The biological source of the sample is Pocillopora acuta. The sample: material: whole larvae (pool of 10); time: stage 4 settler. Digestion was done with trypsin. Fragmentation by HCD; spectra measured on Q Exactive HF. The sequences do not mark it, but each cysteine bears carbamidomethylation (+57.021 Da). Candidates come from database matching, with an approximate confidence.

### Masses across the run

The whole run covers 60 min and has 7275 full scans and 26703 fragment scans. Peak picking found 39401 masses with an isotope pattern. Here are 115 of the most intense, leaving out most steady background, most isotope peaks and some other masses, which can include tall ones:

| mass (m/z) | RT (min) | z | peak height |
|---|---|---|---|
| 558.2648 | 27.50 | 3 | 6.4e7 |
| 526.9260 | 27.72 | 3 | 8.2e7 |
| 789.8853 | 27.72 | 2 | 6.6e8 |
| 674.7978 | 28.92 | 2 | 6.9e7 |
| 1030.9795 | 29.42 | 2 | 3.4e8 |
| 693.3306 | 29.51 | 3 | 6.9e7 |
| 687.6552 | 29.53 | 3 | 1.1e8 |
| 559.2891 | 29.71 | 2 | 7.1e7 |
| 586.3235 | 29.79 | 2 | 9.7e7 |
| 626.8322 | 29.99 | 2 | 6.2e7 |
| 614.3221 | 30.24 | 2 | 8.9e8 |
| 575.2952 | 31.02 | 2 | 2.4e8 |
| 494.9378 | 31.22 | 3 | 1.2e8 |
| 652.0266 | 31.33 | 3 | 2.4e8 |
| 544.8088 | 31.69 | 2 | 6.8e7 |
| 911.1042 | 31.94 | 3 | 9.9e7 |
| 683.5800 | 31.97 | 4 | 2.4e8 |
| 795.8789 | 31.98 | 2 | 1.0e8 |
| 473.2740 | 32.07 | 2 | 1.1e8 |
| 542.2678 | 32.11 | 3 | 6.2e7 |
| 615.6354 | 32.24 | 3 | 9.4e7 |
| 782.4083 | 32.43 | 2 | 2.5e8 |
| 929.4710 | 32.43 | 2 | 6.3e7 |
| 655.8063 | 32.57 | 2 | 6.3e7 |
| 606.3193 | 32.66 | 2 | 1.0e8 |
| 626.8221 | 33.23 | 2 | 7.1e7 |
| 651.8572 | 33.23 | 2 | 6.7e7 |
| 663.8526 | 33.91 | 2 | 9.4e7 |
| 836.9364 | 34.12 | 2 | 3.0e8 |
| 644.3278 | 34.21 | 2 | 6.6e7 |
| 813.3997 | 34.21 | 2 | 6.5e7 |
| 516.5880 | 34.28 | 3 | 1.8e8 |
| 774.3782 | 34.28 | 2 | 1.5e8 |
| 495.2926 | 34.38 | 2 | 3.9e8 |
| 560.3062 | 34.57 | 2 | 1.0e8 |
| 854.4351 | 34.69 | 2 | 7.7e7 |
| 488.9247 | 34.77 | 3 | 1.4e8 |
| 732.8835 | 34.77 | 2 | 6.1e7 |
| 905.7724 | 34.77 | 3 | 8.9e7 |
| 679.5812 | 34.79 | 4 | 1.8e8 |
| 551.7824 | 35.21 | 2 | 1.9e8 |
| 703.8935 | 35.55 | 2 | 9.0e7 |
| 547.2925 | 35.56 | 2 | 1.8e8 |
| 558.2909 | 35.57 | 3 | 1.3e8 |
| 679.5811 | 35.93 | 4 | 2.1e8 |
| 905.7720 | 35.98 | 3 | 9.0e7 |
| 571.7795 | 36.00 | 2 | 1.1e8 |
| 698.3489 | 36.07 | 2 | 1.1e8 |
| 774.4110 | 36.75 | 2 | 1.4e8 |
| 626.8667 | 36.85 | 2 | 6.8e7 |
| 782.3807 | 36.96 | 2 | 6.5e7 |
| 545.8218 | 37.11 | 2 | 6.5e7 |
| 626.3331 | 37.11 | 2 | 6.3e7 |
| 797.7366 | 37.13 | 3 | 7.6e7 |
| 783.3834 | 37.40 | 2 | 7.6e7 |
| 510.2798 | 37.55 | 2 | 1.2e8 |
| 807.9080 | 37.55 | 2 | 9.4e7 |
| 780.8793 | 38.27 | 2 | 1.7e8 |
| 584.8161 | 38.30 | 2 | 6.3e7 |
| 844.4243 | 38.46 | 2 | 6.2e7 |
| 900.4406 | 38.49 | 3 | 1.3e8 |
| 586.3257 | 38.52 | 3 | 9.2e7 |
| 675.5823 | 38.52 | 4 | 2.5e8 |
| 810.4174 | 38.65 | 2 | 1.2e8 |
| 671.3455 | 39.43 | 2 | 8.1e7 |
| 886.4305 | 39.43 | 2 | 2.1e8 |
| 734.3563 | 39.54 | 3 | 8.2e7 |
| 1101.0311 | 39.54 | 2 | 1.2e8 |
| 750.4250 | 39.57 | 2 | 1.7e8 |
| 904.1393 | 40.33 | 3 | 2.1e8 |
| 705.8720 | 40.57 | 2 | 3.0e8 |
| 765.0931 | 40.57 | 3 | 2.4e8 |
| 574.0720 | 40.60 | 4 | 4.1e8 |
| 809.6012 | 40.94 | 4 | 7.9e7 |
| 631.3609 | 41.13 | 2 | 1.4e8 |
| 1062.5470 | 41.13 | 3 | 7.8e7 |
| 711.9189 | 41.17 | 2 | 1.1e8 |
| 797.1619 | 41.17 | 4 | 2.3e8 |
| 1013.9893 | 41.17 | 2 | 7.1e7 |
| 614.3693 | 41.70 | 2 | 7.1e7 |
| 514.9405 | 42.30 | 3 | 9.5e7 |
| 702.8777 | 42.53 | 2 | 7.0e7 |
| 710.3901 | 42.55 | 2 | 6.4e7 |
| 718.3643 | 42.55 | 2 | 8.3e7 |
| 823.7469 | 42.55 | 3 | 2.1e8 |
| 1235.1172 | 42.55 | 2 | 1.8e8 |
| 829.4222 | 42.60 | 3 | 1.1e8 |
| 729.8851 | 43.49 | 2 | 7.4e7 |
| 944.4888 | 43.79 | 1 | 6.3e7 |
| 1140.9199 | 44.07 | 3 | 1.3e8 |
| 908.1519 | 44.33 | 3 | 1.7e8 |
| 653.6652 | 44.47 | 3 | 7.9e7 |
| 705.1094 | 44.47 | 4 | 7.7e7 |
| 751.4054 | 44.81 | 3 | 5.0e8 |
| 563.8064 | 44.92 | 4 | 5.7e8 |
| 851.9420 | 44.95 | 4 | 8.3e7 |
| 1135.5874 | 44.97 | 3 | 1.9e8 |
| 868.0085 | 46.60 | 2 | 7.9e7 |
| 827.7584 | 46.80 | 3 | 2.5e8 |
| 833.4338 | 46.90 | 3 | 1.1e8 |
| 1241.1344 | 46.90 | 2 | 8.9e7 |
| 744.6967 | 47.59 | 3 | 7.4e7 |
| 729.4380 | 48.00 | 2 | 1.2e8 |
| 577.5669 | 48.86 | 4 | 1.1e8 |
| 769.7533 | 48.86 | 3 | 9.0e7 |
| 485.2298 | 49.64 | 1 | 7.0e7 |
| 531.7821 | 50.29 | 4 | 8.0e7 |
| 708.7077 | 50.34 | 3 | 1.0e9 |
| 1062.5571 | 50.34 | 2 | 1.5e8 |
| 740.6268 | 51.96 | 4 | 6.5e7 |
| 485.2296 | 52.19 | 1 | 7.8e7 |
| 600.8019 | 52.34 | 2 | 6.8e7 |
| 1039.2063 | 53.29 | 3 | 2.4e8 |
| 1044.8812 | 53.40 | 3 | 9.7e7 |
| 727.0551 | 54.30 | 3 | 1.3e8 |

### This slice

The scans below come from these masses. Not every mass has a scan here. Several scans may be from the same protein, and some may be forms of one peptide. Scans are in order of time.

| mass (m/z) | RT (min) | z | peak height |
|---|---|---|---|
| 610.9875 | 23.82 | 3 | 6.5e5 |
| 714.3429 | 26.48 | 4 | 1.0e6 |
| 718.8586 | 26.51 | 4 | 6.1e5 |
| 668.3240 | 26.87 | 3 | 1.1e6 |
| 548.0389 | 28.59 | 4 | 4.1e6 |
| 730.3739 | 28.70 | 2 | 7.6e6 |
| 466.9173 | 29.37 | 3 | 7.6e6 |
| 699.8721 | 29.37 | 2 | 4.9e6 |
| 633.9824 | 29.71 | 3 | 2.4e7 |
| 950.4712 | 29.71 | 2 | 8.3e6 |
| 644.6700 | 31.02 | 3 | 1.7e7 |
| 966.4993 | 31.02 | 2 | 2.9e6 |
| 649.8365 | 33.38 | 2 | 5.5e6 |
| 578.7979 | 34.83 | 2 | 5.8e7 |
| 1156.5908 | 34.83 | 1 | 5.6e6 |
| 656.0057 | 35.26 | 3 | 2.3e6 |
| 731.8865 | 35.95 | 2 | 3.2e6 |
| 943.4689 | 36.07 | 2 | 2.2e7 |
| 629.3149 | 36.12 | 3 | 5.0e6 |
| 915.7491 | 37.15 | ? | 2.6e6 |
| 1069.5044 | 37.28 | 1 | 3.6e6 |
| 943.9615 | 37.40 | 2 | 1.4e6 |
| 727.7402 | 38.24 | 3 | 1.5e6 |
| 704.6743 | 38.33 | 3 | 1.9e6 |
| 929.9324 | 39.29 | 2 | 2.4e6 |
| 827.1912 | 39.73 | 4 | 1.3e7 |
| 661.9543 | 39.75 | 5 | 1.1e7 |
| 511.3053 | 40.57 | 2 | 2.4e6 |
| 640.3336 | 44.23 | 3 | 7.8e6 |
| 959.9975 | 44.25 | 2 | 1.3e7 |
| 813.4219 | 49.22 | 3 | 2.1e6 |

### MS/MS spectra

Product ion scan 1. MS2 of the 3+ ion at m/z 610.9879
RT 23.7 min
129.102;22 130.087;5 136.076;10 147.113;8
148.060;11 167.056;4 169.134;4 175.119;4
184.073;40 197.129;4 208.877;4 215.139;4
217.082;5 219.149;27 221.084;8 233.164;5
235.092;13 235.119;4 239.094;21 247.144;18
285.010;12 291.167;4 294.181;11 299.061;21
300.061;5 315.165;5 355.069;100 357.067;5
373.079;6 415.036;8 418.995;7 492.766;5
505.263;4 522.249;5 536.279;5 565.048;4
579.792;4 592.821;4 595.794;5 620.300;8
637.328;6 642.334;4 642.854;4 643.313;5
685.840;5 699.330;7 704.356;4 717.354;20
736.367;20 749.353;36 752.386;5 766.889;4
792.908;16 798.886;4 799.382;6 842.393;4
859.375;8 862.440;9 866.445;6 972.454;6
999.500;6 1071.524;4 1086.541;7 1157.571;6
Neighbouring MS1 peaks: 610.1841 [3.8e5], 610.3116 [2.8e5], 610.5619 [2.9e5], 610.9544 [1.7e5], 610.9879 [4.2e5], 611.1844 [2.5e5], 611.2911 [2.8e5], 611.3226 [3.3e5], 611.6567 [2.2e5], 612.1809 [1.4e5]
Labelled peaks:
129.102	y1-H2O
130.087	y1-NH3
147.113	y1
219.149	a2
247.144	b2
294.181	y2
315.165	int. TNV
505.263	b10-NH3++
620.300	y5
685.840	y13++
736.367	y14++
792.908	y15++
862.440	y8
866.445	y16++
999.500	y9
1086.541	y10
1157.571	y11
First choice: VFITNVASHGGKPNDFK (confidence 99%)

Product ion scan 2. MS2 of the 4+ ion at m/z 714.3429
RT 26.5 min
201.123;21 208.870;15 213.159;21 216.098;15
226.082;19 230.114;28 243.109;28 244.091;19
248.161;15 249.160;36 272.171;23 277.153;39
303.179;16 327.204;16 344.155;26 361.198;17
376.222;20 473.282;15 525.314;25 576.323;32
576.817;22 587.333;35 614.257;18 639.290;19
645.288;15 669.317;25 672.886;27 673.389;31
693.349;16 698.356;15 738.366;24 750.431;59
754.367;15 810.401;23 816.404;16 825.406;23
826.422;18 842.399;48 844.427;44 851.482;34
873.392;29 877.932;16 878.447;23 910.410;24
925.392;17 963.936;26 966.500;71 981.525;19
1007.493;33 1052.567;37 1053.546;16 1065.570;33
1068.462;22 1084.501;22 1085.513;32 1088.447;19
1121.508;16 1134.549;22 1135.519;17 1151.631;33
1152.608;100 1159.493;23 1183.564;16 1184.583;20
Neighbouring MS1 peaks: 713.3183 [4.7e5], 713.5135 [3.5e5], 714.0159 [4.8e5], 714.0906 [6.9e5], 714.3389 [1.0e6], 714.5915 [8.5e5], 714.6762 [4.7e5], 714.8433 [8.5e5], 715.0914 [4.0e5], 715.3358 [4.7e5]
Labelled peaks:
230.114	b3
243.109	int. GAN
344.155	b4
525.314	y4
639.290	int. PGFHEA
645.288	b7
750.431	y6
851.482	y7
877.932	y16-H2O++
966.500	y8
1065.570	y9
1121.508	b12-NH3
1152.608	y10
First choice: TGANPGFHEAVGDTM(+15.99)SLSVDTPQHLQK isolated at M+1 (confidence 60%); TGANP(+15.99)GFHEAVGDTMSLSVDTPQHLQK isolated at M+1 (confidence 30%)
Same sequence; the site is what is uncertain.

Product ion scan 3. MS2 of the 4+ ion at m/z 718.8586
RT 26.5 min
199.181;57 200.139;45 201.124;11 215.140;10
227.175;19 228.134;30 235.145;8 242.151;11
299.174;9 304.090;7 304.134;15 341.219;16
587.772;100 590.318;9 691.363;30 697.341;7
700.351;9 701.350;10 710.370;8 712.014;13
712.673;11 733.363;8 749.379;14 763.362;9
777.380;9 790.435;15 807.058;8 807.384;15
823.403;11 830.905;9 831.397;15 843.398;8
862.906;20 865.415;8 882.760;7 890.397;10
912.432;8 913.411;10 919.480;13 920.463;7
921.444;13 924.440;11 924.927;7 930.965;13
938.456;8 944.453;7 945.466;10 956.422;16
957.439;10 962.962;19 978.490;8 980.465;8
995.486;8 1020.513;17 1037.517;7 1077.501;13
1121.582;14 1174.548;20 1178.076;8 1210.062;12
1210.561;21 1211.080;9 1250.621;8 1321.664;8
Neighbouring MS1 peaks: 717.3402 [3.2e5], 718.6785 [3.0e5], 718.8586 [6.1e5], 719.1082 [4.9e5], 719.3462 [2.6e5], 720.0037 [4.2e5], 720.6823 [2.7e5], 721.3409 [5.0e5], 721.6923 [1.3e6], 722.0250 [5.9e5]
Labelled peaks:
199.181	a2
227.175	b2
299.174	int. NLA
341.219	b3
590.318	y5
691.363	y6
790.435	y7
807.058	y21+++
882.760	y23+++
919.480	y8
920.463	y24+++
1020.513	y9
1121.582	y10
1174.548	y20++
1178.076	y21-CH4SO++
1210.062	y21++
1210.561	y21++ isotope
1250.621	y11
1321.664	y12
First choice: LINLAEDDM(+15.99)TKYKAETTEVTTENVK (confidence 99%)

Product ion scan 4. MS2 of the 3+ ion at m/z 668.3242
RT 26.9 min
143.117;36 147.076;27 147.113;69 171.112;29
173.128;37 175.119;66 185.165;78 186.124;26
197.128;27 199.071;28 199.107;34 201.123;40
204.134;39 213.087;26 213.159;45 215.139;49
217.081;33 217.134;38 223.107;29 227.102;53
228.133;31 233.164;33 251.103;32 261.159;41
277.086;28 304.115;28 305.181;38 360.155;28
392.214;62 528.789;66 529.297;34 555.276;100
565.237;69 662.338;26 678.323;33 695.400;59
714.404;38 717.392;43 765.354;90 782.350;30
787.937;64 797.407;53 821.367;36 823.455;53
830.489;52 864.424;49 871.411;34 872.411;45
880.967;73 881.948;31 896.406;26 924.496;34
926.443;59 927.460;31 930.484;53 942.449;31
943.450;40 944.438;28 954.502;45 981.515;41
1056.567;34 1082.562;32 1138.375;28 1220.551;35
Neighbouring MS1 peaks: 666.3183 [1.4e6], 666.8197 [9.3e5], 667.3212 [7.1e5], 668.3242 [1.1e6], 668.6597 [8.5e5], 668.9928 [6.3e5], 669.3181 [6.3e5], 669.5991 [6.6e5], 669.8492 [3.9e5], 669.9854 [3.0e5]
Labelled peaks:
147.113	y1
186.124	y2-H2O
204.134	y2
305.181	y3
392.214	y4
555.276	y5
714.404	b6
797.407	y7
926.443	y8
930.484	b8
First choice: KLTELESEM(+15.99)EEIYSTGK (confidence 99%)

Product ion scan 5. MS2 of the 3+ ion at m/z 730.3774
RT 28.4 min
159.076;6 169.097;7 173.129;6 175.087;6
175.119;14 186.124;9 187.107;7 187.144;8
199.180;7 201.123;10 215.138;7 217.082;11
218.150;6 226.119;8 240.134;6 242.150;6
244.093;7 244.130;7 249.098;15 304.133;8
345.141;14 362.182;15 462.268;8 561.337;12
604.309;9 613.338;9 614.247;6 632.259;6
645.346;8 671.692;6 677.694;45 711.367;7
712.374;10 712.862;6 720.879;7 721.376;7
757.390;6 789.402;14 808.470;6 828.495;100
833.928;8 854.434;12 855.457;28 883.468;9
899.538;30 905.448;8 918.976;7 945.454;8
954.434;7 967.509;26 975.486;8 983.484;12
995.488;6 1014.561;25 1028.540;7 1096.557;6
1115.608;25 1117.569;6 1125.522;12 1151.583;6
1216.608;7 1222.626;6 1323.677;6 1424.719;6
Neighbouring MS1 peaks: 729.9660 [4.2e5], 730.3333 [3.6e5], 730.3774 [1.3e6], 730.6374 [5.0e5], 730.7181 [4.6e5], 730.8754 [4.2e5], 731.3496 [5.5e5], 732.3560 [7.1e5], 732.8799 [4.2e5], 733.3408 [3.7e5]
Labelled peaks:
159.076	b2
677.694	y18+++
712.862	y12++
833.928	y14++
883.468	y15++
918.976	y16++
967.509	b10
1151.583	y9
1222.626	y10
1323.677	y11
1424.719	y12
First choice: TGPPAVELTTADEVKEFKEK (confidence 90%)
Further peaks fit a co-eluting peptide: TDQTDAPGIVSSLR/2 at m/z 730.37, with y1 175.119, b2 217.082, b3 345.141, y4 462.268, y5 561.337, y8 828.495, y10 1014.561, y11 1115.608

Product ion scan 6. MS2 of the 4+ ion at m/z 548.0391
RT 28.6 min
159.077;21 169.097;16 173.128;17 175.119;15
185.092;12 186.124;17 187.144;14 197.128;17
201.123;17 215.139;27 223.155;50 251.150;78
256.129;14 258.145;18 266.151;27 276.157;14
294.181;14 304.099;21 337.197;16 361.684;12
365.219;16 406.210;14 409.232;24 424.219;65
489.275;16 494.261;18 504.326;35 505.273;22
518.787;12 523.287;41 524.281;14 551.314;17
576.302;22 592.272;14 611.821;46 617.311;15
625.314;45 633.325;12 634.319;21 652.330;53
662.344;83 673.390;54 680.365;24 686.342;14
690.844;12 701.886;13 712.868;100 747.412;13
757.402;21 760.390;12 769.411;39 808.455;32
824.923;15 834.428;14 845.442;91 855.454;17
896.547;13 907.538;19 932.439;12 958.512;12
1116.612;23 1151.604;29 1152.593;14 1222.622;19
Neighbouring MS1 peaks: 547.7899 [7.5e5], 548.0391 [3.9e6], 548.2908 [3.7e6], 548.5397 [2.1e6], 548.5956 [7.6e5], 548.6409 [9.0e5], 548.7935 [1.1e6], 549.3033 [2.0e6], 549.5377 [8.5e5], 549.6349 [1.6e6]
Same neutral mass as scan 5, at another charge and at about the same time. Shared peaks include that scan's b2, y9, y10 and y12++.
Labelled peaks:
159.077	b2
169.097	int. PA
187.144	int. LT-CO
197.128	int. LT-H2O
215.139	int. LT
256.129	b3
258.145	y2-H2O
266.151	int. PPA
276.157	y2
365.219	int. PPAV
406.210	b5-H2O
424.219	b5
494.261	int. PPAVE
505.273	b6-H2O
518.787	y8++
523.287	b6
551.314	y4
576.302	y9++
611.821	y10++
634.319	b7-H2O
652.330	b7
662.344	y11++
680.365	y5
712.868	y12++
769.411	y13++
808.455	y6
824.923	y14-H2O++
958.512	y17-H2O++
1151.604	y9
1222.622	y10
First choice: TGPPAVELTTADEVKEFKEK (confidence 99%)

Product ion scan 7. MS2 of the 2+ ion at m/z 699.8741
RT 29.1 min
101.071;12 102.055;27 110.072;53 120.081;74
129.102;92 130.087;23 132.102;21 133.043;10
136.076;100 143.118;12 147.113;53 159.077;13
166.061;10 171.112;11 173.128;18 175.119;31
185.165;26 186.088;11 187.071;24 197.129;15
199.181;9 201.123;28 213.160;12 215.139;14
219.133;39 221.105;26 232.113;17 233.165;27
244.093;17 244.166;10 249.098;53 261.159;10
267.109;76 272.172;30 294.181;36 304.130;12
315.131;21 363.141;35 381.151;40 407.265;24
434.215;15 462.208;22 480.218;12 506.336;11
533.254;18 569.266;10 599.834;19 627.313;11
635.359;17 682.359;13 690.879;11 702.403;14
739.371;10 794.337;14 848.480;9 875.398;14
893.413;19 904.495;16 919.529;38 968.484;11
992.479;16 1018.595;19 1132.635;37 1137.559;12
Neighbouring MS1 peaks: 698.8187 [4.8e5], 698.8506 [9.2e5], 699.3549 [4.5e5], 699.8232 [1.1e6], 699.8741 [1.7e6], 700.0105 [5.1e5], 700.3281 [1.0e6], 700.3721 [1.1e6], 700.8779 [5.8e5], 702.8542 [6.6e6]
Labelled peaks:
102.055	a1
110.072	imm. H
120.081	imm. F
129.102	y1-H2O
130.087	y1-NH3
143.118	int. VA-CO
147.113	y1
171.112	int. VA
185.165	int. VL-CO
213.160	int. VL
233.165	int. LF-CO
244.093	int. EN
249.098	b2-H2O
261.159	int. LF
267.109	b2
294.181	y2
315.131	int. AEN
363.141	b3-H2O
381.151	b3
407.265	y3
462.208	b4-H2O
480.218	b4
506.336	y4
635.359	y11++
794.337	b7
848.480	y7
875.398	b8-H2O
893.413	b8
919.529	y8
992.479	b9
1018.595	y9
1132.635	y10
First choice: EHNVAENVVLFK (confidence 99%)

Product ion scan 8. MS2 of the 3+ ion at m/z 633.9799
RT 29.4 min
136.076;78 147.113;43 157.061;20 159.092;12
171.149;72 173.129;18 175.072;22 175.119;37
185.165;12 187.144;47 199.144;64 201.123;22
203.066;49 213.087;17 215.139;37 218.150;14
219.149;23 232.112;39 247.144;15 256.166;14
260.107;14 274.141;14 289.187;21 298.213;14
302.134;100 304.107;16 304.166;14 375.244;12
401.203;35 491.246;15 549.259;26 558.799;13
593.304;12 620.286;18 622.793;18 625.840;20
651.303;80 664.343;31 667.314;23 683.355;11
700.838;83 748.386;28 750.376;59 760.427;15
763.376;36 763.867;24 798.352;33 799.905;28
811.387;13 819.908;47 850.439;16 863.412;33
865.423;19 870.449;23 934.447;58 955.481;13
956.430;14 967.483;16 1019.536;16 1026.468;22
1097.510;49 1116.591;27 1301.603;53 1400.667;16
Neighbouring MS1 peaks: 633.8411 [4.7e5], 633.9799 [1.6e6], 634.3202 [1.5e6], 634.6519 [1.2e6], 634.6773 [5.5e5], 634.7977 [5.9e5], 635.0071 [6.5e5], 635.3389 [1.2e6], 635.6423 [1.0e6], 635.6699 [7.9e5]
Labelled peaks:
136.076	imm. Y
147.113	y1
171.149	int. VV-CO
175.072	a2
199.144	int. VV
201.123	y2-NH3
203.066	b2
218.150	y2
256.166	int. VVG
274.141	a3
289.187	y3
298.213	int. VVV
302.134	b3
304.166	int. VGF
401.203	b4
491.246	y5
549.259	y10++
620.286	y6
622.793	y11++
651.303	y12++
700.838	y13++
748.386	y7
750.376	y14++
799.905	y15++
863.412	y8
934.447	y9
1097.510	y10
1301.603	y12
1400.667	y13
First choice: SDVVVVGFYADKESDAAK (confidence 99%)

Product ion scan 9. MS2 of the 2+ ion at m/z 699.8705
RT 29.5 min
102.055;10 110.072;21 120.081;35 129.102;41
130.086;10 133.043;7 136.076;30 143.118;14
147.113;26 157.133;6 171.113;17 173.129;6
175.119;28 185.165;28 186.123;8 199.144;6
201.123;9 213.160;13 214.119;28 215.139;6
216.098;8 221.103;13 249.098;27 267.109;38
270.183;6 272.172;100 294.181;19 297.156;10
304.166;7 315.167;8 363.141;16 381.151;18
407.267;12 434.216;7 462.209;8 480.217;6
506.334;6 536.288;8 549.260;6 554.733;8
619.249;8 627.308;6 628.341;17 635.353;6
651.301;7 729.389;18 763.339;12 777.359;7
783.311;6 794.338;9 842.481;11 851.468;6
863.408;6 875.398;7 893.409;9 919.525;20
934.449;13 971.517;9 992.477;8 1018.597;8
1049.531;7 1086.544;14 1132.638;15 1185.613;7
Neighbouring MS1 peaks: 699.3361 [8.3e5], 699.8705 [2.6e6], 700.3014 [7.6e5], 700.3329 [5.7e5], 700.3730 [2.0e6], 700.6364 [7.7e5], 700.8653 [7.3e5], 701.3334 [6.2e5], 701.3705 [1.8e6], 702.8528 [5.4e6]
The same precursor as scan 7 and at about the same time. Recurring here: scan 7's y1, y2, y3, y4, y8, y9, y10 and y11++.
Labelled peaks:
102.055	a1
110.072	imm. H
120.081	imm. F
129.102	y1-H2O
130.086	y1-NH3
147.113	y1
249.098	b2-H2O
267.109	b2
294.181	y2
363.141	b3-H2O
381.151	b3
407.267	y3
462.209	b4-H2O
480.217	b4
506.334	y4
635.353	y11++
794.338	b7
875.398	b8-H2O
893.409	b8
919.525	y8
992.477	b9
1018.597	y9
1132.638	y10
First choice: EHNVAENVVLFK (confidence 99%)

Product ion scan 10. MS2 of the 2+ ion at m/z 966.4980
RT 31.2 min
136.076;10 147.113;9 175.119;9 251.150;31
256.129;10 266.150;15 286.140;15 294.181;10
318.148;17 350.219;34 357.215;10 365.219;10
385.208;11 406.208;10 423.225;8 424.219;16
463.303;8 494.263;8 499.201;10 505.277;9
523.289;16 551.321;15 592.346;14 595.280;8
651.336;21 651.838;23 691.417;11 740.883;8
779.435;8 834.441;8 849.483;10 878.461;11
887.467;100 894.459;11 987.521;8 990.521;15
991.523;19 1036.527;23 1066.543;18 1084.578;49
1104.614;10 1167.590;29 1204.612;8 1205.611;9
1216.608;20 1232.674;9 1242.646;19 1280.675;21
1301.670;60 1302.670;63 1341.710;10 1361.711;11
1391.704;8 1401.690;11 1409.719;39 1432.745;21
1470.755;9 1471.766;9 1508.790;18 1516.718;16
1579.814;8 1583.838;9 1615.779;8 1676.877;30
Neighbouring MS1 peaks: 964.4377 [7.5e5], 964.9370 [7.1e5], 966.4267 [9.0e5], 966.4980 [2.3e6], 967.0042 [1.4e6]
Compared with scan 5, this peptide measures about 257.13 Da lighter. Shifted by that mass: scan 5's y9 to 894.459 (y7 here), y11 to 1066.543 (y9 here), y12 to 1167.590 (y10 here).
Labelled peaks:
147.113	y1
256.129	b3
266.150	int. PPA
294.181	y2
357.215	int. EVK
365.219	int. PPAV
406.208	b5-H2O
423.225	y3
424.219	b5
494.263	int. PPAVE
505.277	b6-H2O
523.289	b6
551.321	y4
779.435	y6
878.461	y16-H2O++
887.467	y16++
894.459	y7
1066.543	y9
1167.590	y10
1280.675	y11
1391.704	y12-H2O
1409.719	y12
1508.790	y13
1579.814	y14
1676.877	y15
First choice: TGPPAVELTTADEVKEFK (confidence 99%)

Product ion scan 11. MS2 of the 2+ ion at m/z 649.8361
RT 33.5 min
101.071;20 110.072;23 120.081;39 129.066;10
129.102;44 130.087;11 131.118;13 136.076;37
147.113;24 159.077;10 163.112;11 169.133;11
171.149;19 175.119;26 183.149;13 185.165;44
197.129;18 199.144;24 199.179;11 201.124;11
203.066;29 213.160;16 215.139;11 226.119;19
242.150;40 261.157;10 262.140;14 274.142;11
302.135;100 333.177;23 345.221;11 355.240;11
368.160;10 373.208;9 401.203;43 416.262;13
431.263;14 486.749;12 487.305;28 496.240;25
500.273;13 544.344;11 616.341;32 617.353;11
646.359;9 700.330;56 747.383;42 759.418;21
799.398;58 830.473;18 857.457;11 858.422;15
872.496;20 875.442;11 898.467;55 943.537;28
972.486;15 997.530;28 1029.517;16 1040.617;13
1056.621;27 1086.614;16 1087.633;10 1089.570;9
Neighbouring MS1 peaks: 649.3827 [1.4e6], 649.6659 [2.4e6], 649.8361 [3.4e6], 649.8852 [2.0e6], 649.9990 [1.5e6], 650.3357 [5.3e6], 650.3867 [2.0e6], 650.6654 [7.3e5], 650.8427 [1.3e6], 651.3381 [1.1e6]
Compared with scan 8, this peptide measures about 601.26 Da lighter. The peaks in common include that scan's b2, b3, b4 and y1. Moved by the same mass: that scan's y10 to 496.240 (y4 here), y12 to 700.330 (y6 here), y13 to 799.398 (y7 here).
Labelled peaks:
120.081	imm. F
129.102	y1-H2O
130.087	y1-NH3
136.076	imm. Y
147.113	y1
203.066	b2
262.140	y2
274.142	a3
302.135	b3
333.177	y3
368.160	int. GFY
373.208	a4
401.203	b4
496.240	y4
500.273	b5
700.330	y6
799.398	y7
898.467	y8
997.530	y9
First choice: SDVVVVGFYADK (confidence 99%)

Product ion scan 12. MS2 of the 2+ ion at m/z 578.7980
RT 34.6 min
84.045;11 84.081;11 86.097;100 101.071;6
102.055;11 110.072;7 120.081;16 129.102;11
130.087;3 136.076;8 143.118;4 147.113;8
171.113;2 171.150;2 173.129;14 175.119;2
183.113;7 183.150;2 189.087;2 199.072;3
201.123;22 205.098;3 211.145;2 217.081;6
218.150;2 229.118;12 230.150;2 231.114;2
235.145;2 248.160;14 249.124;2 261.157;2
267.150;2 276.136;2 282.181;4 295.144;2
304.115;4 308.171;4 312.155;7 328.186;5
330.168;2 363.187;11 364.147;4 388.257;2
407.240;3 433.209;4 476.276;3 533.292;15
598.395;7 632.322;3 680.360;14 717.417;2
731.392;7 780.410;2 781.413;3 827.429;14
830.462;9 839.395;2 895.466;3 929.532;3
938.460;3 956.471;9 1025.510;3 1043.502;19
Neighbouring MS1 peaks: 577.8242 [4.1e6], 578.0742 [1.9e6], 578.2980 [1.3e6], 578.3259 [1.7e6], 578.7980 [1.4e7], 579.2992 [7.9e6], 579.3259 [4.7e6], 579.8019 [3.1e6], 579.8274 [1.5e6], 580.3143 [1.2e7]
Labelled peaks:
84.045	imm. E-H2O
84.081	imm. K-NH3
86.097	imm. L/I
102.055	imm. E
120.081	imm. F
129.102	y1-H2O
130.087	y1-NH3
143.118	int. GI-CO
147.113	y1
171.113	int. GI
173.129	a2
183.113	b2-H2O
189.087	int. SE-CO
199.072	int. SE-H2O
201.123	b2
205.098	int. FG
217.081	int. SE
229.118	int. ID
230.150	y2-H2O
248.160	y2
267.150	y5++
295.144	int. FF
312.155	b3-H2O
330.168	b3
363.187	y3
364.147	int. SEF
433.209	int. FGID
476.276	y4
533.292	y5
680.360	y6
827.429	y7
938.460	y8-H2O
956.471	y8
1043.502	y9
First choice: ISEFFGIDTK (confidence 99%)

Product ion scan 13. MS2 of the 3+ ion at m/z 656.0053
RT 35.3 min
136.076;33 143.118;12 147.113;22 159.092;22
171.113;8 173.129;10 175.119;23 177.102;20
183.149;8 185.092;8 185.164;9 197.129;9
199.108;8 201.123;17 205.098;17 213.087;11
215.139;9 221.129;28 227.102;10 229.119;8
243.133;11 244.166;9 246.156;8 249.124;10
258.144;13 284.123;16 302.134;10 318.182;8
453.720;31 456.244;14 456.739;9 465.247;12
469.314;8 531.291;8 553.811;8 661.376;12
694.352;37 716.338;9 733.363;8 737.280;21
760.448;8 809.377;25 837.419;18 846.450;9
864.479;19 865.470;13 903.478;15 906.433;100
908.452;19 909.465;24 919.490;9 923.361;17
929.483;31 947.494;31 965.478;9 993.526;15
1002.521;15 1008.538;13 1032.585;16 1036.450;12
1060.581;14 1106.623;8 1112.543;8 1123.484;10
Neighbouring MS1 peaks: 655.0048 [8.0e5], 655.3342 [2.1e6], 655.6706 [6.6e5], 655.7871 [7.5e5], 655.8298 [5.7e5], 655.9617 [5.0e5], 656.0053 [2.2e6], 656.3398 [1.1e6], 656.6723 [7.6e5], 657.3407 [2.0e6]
Labelled peaks:
136.076	imm. Y
175.119	y1
453.720	y7++
465.247	b8-H2O++
531.291	y4
694.352	y5
716.338	b6-NH3
733.363	b6
809.377	y6
846.450	b7
906.433	y7
929.483	b8-H2O
947.494	b8
1032.585	a9
1060.581	b9
First choice: QGYRVELTIPDYNLER (confidence 99%)

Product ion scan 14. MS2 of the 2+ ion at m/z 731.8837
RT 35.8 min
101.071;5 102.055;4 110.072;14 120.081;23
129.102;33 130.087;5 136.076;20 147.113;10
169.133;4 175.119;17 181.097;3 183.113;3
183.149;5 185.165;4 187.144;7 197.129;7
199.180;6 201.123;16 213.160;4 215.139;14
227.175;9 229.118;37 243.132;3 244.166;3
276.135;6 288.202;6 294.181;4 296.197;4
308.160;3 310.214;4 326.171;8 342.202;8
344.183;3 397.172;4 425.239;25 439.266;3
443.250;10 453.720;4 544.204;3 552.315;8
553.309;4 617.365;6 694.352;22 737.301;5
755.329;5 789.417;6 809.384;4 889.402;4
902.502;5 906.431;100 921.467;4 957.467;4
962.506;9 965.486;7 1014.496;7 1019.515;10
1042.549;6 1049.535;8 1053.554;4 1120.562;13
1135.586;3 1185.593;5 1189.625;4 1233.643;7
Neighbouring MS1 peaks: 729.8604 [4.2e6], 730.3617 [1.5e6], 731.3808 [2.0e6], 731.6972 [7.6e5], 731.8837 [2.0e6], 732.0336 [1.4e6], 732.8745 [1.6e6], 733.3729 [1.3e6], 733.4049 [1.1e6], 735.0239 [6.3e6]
Labelled peaks:
102.055	imm. E
136.076	imm. Y
175.119	y1
187.144	int. LT-CO
197.129	int. LT-H2O
201.123	a2
215.139	int. LT
229.118	b2
243.132	int. EL
326.171	int. IPD
342.202	b3
344.183	int. ELT
425.239	b4-H2O
443.250	b4
453.720	y7++
694.352	y5
809.384	y6
889.402	y7-NH3
906.431	y7
1019.515	y8
1120.562	y9
1233.643	y10
First choice: VELTIPDYNLER isolated at M+1 (confidence 99%)

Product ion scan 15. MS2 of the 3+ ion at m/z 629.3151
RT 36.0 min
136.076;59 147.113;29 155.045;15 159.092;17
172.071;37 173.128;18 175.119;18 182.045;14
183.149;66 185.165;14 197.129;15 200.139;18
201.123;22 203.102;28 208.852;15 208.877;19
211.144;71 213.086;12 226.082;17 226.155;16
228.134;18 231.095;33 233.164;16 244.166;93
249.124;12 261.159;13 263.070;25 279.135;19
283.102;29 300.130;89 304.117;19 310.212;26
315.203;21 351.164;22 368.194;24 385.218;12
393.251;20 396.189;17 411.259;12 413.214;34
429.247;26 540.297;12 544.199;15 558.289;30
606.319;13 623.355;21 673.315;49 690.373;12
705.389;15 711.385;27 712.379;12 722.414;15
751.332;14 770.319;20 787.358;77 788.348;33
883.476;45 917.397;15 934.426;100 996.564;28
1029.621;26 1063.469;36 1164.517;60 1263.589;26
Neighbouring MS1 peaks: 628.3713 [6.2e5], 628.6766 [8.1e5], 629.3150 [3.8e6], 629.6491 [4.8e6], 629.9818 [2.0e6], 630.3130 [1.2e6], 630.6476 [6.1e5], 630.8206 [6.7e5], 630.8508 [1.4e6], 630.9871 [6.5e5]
Labelled peaks:
147.113	y1
155.045	b2-NH3
172.071	b2
173.128	int. VT-CO
183.149	int. LP-CO
201.123	int. VT
211.144	int. LP
226.155	y2-H2O
244.166	y2
283.102	b3-NH3
300.130	b3
310.212	int. PLV
315.203	y3
385.218	a4
396.189	b4-NH3
411.259	int. PLVT
413.214	b4
429.247	y4
558.289	y5
606.319	b6-NH3
623.355	b6
673.315	y6
705.389	b7-NH3
722.414	b7
787.358	y7
917.397	y8-NH3
934.426	y8
1063.469	y9
1164.517	y10
1263.589	y11
First choice: GNQLPLVTEFNDENAPK (confidence 99%)

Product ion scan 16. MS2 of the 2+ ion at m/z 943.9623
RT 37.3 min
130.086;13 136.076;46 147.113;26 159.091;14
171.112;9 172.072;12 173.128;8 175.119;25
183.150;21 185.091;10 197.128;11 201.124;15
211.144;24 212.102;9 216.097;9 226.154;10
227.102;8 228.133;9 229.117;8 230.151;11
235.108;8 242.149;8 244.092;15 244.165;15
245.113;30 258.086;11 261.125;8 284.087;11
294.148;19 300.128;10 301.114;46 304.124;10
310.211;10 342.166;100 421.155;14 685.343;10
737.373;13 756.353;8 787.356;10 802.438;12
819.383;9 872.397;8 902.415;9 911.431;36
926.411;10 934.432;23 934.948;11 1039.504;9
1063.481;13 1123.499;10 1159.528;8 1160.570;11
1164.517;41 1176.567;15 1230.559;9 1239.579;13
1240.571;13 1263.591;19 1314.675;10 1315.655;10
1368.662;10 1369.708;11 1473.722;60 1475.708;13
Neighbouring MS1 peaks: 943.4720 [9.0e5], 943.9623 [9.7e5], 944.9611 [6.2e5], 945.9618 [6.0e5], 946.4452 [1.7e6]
Against scan 15, the neutral mass is about 0.99 Da heavier. The peaks in common include that scan's b2, y1, y2, y7, y8, y9, y10 and y11. Moved by the same mass: that scan's b3 to 301.114.
Labelled peaks:
130.086	y1-NH3
147.113	y1
172.072	b2
226.154	y2-H2O
244.165	y2
284.087	b3-NH3
301.114	b3
310.211	int. PLV
737.373	y13++
787.356	y7
934.432	y8
934.948	p-H2O++
1063.481	y9
1164.517	y10
1263.591	y11
1473.722	y13
First choice: GNQ(+0.98)LPLVTEFNDENAPK (confidence 95%)

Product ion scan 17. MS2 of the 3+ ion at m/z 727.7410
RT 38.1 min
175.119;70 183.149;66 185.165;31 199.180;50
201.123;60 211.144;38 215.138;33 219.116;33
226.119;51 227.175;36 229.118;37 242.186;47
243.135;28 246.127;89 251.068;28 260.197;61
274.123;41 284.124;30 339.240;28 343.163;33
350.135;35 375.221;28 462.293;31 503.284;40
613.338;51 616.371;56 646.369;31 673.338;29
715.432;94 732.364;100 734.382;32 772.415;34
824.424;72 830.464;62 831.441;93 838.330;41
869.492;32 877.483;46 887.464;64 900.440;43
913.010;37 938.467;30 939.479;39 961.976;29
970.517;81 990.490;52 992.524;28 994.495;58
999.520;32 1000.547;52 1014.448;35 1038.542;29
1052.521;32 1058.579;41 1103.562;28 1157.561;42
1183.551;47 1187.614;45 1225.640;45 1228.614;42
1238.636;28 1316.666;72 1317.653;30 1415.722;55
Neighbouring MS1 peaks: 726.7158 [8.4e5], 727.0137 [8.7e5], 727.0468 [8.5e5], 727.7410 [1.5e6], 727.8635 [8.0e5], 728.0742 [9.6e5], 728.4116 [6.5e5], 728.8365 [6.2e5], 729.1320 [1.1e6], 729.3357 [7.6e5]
Labelled peaks:
242.186	b2
243.135	y4-H2O++
260.197	y2
284.124	int. DAP
339.240	int. PIK
375.221	y3
503.284	y4
616.371	y5
715.432	y6
772.415	y13++
830.464	y7
831.441	b15-NH3++
877.483	y15++
913.010	y16++
970.517	y17++
1058.579	y9
1187.614	y10
1316.666	y11
1415.722	y12
First choice: LKDAPIKVEEDLDVLQDLK (confidence 99%)

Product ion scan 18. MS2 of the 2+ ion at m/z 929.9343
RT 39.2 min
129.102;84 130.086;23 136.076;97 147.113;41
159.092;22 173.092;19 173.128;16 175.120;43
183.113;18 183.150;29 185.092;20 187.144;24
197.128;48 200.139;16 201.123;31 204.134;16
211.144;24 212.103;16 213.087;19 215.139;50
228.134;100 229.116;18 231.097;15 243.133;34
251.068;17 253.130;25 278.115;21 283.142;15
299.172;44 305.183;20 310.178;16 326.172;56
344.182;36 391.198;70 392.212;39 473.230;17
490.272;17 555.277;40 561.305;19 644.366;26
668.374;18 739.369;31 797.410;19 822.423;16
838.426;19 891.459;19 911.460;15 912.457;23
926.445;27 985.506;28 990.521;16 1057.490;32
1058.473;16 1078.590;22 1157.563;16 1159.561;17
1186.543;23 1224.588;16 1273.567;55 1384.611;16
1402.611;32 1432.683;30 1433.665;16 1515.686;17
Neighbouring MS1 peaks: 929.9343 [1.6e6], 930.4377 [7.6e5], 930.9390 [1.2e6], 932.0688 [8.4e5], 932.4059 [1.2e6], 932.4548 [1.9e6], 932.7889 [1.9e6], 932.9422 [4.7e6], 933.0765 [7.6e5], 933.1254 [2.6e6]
Against scan 4, the neutral mass is about 144.10 Da lighter. Shared peaks include scan 4's y1, y2, y3, y4, y5, y7 and y8.
Labelled peaks:
129.102	y1-H2O
130.086	y1-NH3
136.076	imm. Y
147.113	y1
187.144	a2
197.128	b2-H2O
204.134	y2
215.139	b2
305.183	y3
326.172	b3-H2O
344.182	b3
392.212	y4
555.277	y5
668.374	y6
797.410	y7
926.445	y8
1057.490	y9
1186.543	y10
1273.567	y11
1384.611	y12-H2O
1402.611	y12
1515.686	y13
First choice: LTELESEMEEIYSTGK (confidence 99%)

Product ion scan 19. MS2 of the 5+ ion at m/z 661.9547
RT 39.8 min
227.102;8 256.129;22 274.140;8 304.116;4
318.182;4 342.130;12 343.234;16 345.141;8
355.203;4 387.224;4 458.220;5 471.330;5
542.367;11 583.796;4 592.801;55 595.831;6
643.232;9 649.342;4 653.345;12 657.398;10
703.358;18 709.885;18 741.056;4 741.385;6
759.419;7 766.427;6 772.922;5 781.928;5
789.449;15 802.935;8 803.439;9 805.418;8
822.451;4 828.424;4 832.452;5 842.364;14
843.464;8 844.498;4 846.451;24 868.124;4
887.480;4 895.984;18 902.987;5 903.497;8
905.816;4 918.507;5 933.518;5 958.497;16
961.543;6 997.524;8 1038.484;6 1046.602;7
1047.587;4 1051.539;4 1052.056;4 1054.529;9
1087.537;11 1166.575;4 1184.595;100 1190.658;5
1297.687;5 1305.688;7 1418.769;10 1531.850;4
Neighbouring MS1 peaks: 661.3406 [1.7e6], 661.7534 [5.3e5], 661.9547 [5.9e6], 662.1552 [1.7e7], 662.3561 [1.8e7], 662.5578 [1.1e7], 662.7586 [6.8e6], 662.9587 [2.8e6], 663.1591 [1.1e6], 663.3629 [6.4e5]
Labelled peaks:
227.102	int. PE
256.129	int. VSS-H2O
274.140	int. VSS
318.182	b3
342.130	int. PED
343.234	y3
345.141	int. SQE
387.224	int. SSVL
471.330	y4
542.367	y5
583.796	y10-H2O++
592.801	y10++
643.232	int. PEDWD
649.342	y11++
657.398	y6
843.464	y7
868.124	y23+++
905.816	y24+++
958.497	y8
1051.539	y18++
1087.537	y9
1166.575	y10-H2O
1184.595	y10
1297.687	y11
First choice: AFVSSVLDGSLKPHLLSQEIPEDWDAKPVK (confidence 90%)

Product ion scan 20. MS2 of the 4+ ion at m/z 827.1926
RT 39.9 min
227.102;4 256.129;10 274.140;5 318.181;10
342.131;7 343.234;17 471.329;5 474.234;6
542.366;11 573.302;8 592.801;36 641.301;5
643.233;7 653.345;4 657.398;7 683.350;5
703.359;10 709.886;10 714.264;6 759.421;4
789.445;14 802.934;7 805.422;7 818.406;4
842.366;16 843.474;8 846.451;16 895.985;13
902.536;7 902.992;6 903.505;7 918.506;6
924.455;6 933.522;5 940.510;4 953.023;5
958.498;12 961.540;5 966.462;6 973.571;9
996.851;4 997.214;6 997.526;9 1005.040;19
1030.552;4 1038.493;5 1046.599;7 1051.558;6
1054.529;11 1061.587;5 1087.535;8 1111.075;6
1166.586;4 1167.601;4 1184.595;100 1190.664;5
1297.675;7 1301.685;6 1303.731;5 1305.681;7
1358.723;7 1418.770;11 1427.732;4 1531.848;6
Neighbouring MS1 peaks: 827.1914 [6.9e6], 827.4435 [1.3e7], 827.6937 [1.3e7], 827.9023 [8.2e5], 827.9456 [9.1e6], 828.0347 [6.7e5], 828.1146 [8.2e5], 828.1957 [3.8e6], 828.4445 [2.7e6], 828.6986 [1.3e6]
The same neutral mass as scan 19, in a different charge state and at about the same time. Recurring here: that scan's y6, y7, y8, y9, y10, y10++, y11 and y18++.
Labelled peaks:
227.102	int. PE
256.129	int. VSS-H2O
274.140	int. VSS
318.181	b3
342.131	int. PED
343.234	y3
471.329	y4
474.234	b5-H2O
542.366	y5
573.302	b6-H2O
592.801	y10++
643.233	int. PEDWD
657.398	y6
843.474	y7
940.510	b18++
958.498	y8
996.851	y27+++
1005.040	b19++
1051.558	y18++
1061.587	b20++
1087.535	y9
1166.586	y10-H2O
1184.595	y10
1297.675	y11
First choice: AFVSSVLDGSLKPHLLSQEIPEDWDAKPVK (confidence 90%)

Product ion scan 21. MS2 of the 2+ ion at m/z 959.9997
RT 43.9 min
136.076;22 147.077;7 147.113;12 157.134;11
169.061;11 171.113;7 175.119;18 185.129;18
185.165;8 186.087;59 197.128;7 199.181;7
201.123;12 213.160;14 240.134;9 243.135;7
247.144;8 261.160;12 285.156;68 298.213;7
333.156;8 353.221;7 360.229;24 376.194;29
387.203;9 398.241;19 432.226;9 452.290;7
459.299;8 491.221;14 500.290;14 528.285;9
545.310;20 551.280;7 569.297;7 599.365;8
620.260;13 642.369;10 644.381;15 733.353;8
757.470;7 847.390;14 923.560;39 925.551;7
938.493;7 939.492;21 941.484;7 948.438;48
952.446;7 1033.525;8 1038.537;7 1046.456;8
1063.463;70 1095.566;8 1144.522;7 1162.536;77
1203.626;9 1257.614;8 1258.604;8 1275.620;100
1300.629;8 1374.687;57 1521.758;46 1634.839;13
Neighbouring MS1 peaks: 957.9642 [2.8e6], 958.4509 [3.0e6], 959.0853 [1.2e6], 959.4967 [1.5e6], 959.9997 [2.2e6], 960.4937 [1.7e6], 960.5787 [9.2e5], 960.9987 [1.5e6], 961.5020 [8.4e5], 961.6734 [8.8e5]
Labelled peaks:
169.061	b2-NH3
175.119	y1
185.165	int. VL-CO
186.087	b2
213.160	int. VL
243.135	int. IE
247.144	int. FV
261.160	int. LF
285.156	b3
360.229	int. VLF
376.194	y3
398.241	b4
459.299	int. VLFV
491.221	y4
528.285	b5-NH3
545.310	b5
620.260	y5
644.381	b6
733.353	y6
847.390	y7
948.438	y8
1063.463	y9
1144.522	y10-H2O
1162.536	y10
1257.614	y11-H2O
1275.620	y11
1374.687	y12
1521.758	y13
1634.839	y14
First choice: GQVLFVLVDTNIEDNSR (confidence 99%)

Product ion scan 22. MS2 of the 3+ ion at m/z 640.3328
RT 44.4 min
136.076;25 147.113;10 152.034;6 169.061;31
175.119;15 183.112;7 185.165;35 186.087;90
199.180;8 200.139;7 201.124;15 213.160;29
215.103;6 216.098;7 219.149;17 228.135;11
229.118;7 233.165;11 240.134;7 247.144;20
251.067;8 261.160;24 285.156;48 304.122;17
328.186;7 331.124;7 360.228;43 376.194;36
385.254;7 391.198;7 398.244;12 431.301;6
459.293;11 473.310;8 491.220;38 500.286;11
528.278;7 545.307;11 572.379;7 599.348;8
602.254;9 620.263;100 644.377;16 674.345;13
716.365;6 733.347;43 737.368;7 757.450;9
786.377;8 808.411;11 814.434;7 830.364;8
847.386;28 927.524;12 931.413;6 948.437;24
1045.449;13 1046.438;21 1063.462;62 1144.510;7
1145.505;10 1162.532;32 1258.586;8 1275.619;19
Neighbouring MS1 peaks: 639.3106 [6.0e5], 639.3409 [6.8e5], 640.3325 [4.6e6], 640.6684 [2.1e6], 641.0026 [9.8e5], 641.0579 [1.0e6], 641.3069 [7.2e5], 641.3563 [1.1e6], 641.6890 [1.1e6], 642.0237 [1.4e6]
Same neutral mass as scan 21, at another charge and at about the same time. Shared peaks include that scan's y4, y5, y6, y7, y8, y9, y10 and y11.
Labelled peaks:
169.061	b2-NH3
175.119	y1
185.165	int. VL-CO
186.087	b2
200.139	int. QV-CO
213.160	int. VL
215.103	int. VD
216.098	int. TN
219.149	int. FV-CO
228.135	int. QV
233.165	int. LF-CO
247.144	int. FV
261.160	int. LF
285.156	b3
328.186	int. LVD
331.124	int. DTN
360.228	int. VLF
376.194	y3
398.244	b4
459.293	int. VLFV
473.310	int. LFVL
491.220	y4
528.278	b5-NH3
545.307	b5
602.254	y5-H2O
620.263	y5
644.377	b6
733.347	y6
830.364	y7-NH3
847.386	y7
931.413	y8-NH3
948.437	y8
1045.449	y9-H2O
1046.438	y9-NH3
1063.462	y9
1144.510	y10-H2O
1145.505	y10-NH3
1162.532	y10
1258.586	y11-NH3
1275.619	y11
First choice: GQVLFVLVDTNIEDNSR (confidence 99%)

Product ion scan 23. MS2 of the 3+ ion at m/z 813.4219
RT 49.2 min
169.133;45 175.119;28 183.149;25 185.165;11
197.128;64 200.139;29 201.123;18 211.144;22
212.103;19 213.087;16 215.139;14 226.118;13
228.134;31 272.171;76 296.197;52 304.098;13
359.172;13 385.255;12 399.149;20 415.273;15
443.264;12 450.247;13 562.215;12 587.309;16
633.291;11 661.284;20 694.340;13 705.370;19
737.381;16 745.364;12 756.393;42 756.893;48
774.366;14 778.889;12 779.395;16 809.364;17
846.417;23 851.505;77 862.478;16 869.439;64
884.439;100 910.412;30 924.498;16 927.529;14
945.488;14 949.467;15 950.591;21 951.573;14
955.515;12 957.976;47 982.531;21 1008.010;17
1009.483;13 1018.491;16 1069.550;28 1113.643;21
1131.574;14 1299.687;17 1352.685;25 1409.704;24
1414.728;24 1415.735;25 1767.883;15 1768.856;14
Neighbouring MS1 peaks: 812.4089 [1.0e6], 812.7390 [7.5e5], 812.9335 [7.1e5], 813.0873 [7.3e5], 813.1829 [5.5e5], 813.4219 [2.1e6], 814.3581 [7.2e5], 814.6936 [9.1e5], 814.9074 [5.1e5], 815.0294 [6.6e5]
Labelled peaks:
175.119	y1
200.139	a3
228.134	b3
296.197	int. PVV
359.172	int. FPN
443.264	int. PVVF
450.247	y4
587.309	y5
705.370	y13++
737.381	y20+++
778.889	y14++
779.395	y14++ isotope
869.439	y8
884.439	y16++
949.467	y17-NH3++
957.976	y17++
982.531	y9
1069.550	y10
1352.685	y12
1409.704	y13
1767.883	y16
First choice: GGIPVVFPNFGPWSLGPQHGFAR isolated at M+1 (confidence 99%)

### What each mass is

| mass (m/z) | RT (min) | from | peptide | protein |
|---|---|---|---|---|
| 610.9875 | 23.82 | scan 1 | VFITNVASHGGKPNDFK | CUB domain-containing protein (A0AAU9WT13) |
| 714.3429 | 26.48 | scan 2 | TGANPGFHEAVGDTM(+15.99)SLSVDTPQHLQK isolated at M+1 (site uncertain) | Angiotensin-converting enzyme (A0A3M6TY47) |
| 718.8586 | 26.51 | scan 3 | LINLAEDDM(+15.99)TKYKAETTEVTTENVK | Protein disulfide-isomerase (A0AAU9X5N8) |
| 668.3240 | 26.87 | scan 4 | KLTELESEM(+15.99)EEIYSTGK | Angiotensin-converting enzyme (A0A3M6TY47) |
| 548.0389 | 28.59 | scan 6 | TGPPAVELTTADEVKEFKEK | Protein disulfide-isomerase (A0AAU9X5N8) |
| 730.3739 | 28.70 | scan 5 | TGPPAVELTTADEVKEFKEK | Protein disulfide-isomerase (A0AAU9X5N8) |
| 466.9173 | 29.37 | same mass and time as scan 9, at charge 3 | EHNVAENVVLFK | Protein disulfide-isomerase (A0AAU9X5N8) |
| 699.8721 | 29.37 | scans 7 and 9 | EHNVAENVVLFK | Protein disulfide-isomerase (A0AAU9X5N8) |
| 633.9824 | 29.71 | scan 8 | SDVVVVGFYADKESDAAK | Protein disulfide-isomerase (A0AAU9X5N8) |
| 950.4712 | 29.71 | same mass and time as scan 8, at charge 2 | SDVVVVGFYADKESDAAK | Protein disulfide-isomerase (A0AAU9X5N8) |
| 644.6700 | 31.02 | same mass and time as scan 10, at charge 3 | TGPPAVELTTADEVKEFK | Protein disulfide-isomerase (A0AAU9X5N8) |
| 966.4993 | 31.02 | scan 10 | TGPPAVELTTADEVKEFK | Protein disulfide-isomerase (A0AAU9X5N8) |
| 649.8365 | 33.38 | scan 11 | SDVVVVGFYADK | Protein disulfide-isomerase (A0AAU9X5N8) |
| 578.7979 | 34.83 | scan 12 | ISEFFGIDTK | Protein disulfide-isomerase (A0AAU9X5N8) |
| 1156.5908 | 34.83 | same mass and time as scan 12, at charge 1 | ISEFFGIDTK | Protein disulfide-isomerase (A0AAU9X5N8) |
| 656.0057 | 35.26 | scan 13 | QGYRVELTIPDYNLER | CUB domain-containing protein (A0AAU9WT13) |
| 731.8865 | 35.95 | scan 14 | VELTIPDYNLER isolated at M+1 | CUB domain-containing protein (A0AAU9WT13) |
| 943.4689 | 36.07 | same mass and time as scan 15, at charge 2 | GNQLPLVTEFNDENAPK | Protein disulfide-isomerase (A0AAU9X5N8) |
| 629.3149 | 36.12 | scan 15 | GNQLPLVTEFNDENAPK | Protein disulfide-isomerase (A0AAU9X5N8) |
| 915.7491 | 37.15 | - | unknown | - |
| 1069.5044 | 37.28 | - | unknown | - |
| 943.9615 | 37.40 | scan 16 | GNQ(+0.98)LPLVTEFNDENAPK | Protein disulfide-isomerase (A0AAU9X5N8) |
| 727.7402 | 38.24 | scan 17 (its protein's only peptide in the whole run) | LKDAPIKVEEDLDVLQDLK | 4-hydroxyphenylpyruvate dioxygenase (A0A3M6UBR0) (rests on one peptide) |
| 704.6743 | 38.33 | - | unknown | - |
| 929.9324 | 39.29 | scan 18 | LTELESEMEEIYSTGK | Angiotensin-converting enzyme (A0A3M6TY47) |
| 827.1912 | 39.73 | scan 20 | AFVSSVLDGSLKPHLLSQEIPEDWDAKPVK | Protein disulfide-isomerase (A0AAU9X5N8) |
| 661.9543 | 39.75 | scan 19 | AFVSSVLDGSLKPHLLSQEIPEDWDAKPVK | Protein disulfide-isomerase (A0AAU9X5N8) |
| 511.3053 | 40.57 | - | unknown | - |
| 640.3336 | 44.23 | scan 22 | GQVLFVLVDTNIEDNSR | Protein disulfide-isomerase (A0AAU9X5N8) |
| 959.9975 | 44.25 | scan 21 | GQVLFVLVDTNIEDNSR | Protein disulfide-isomerase (A0AAU9X5N8) |
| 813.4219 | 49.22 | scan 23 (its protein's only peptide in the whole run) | GGIPVVFPNFGPWSLGPQHGFAR isolated at M+1 | Galactose mutarotase (A0A3M6TVD6) (rests on one peptide) |

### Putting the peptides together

- Scans 1, 13 and 14: 3 peptides of CUB domain-containing protein (PMEA_00011849, A0AAU9WT13, Pocillopora meandrina). These scans cover residues 91-107 and 188-203 of its 514 residues.
- Scans 2, 4 and 18: 3 peptides of Angiotensin-converting enzyme (pdam_00018135, A0A3M6TY47, Pocillopora damicornis). These scans cover residues 120-136 and 385-411 of its 575 residues.
- Scans 3, 5, 6, 7, 8, 9, 10, 11, 12, 15, 16, 19, 20, 21 and 22: 10 peptides of Protein disulfide-isomerase (PMEA_00017996, A0AAU9X5N8, Pocillopora meandrina). These scans cover residues 130-167, 192-203, 227-243, 280-306 and 313-367 of its 520 residues.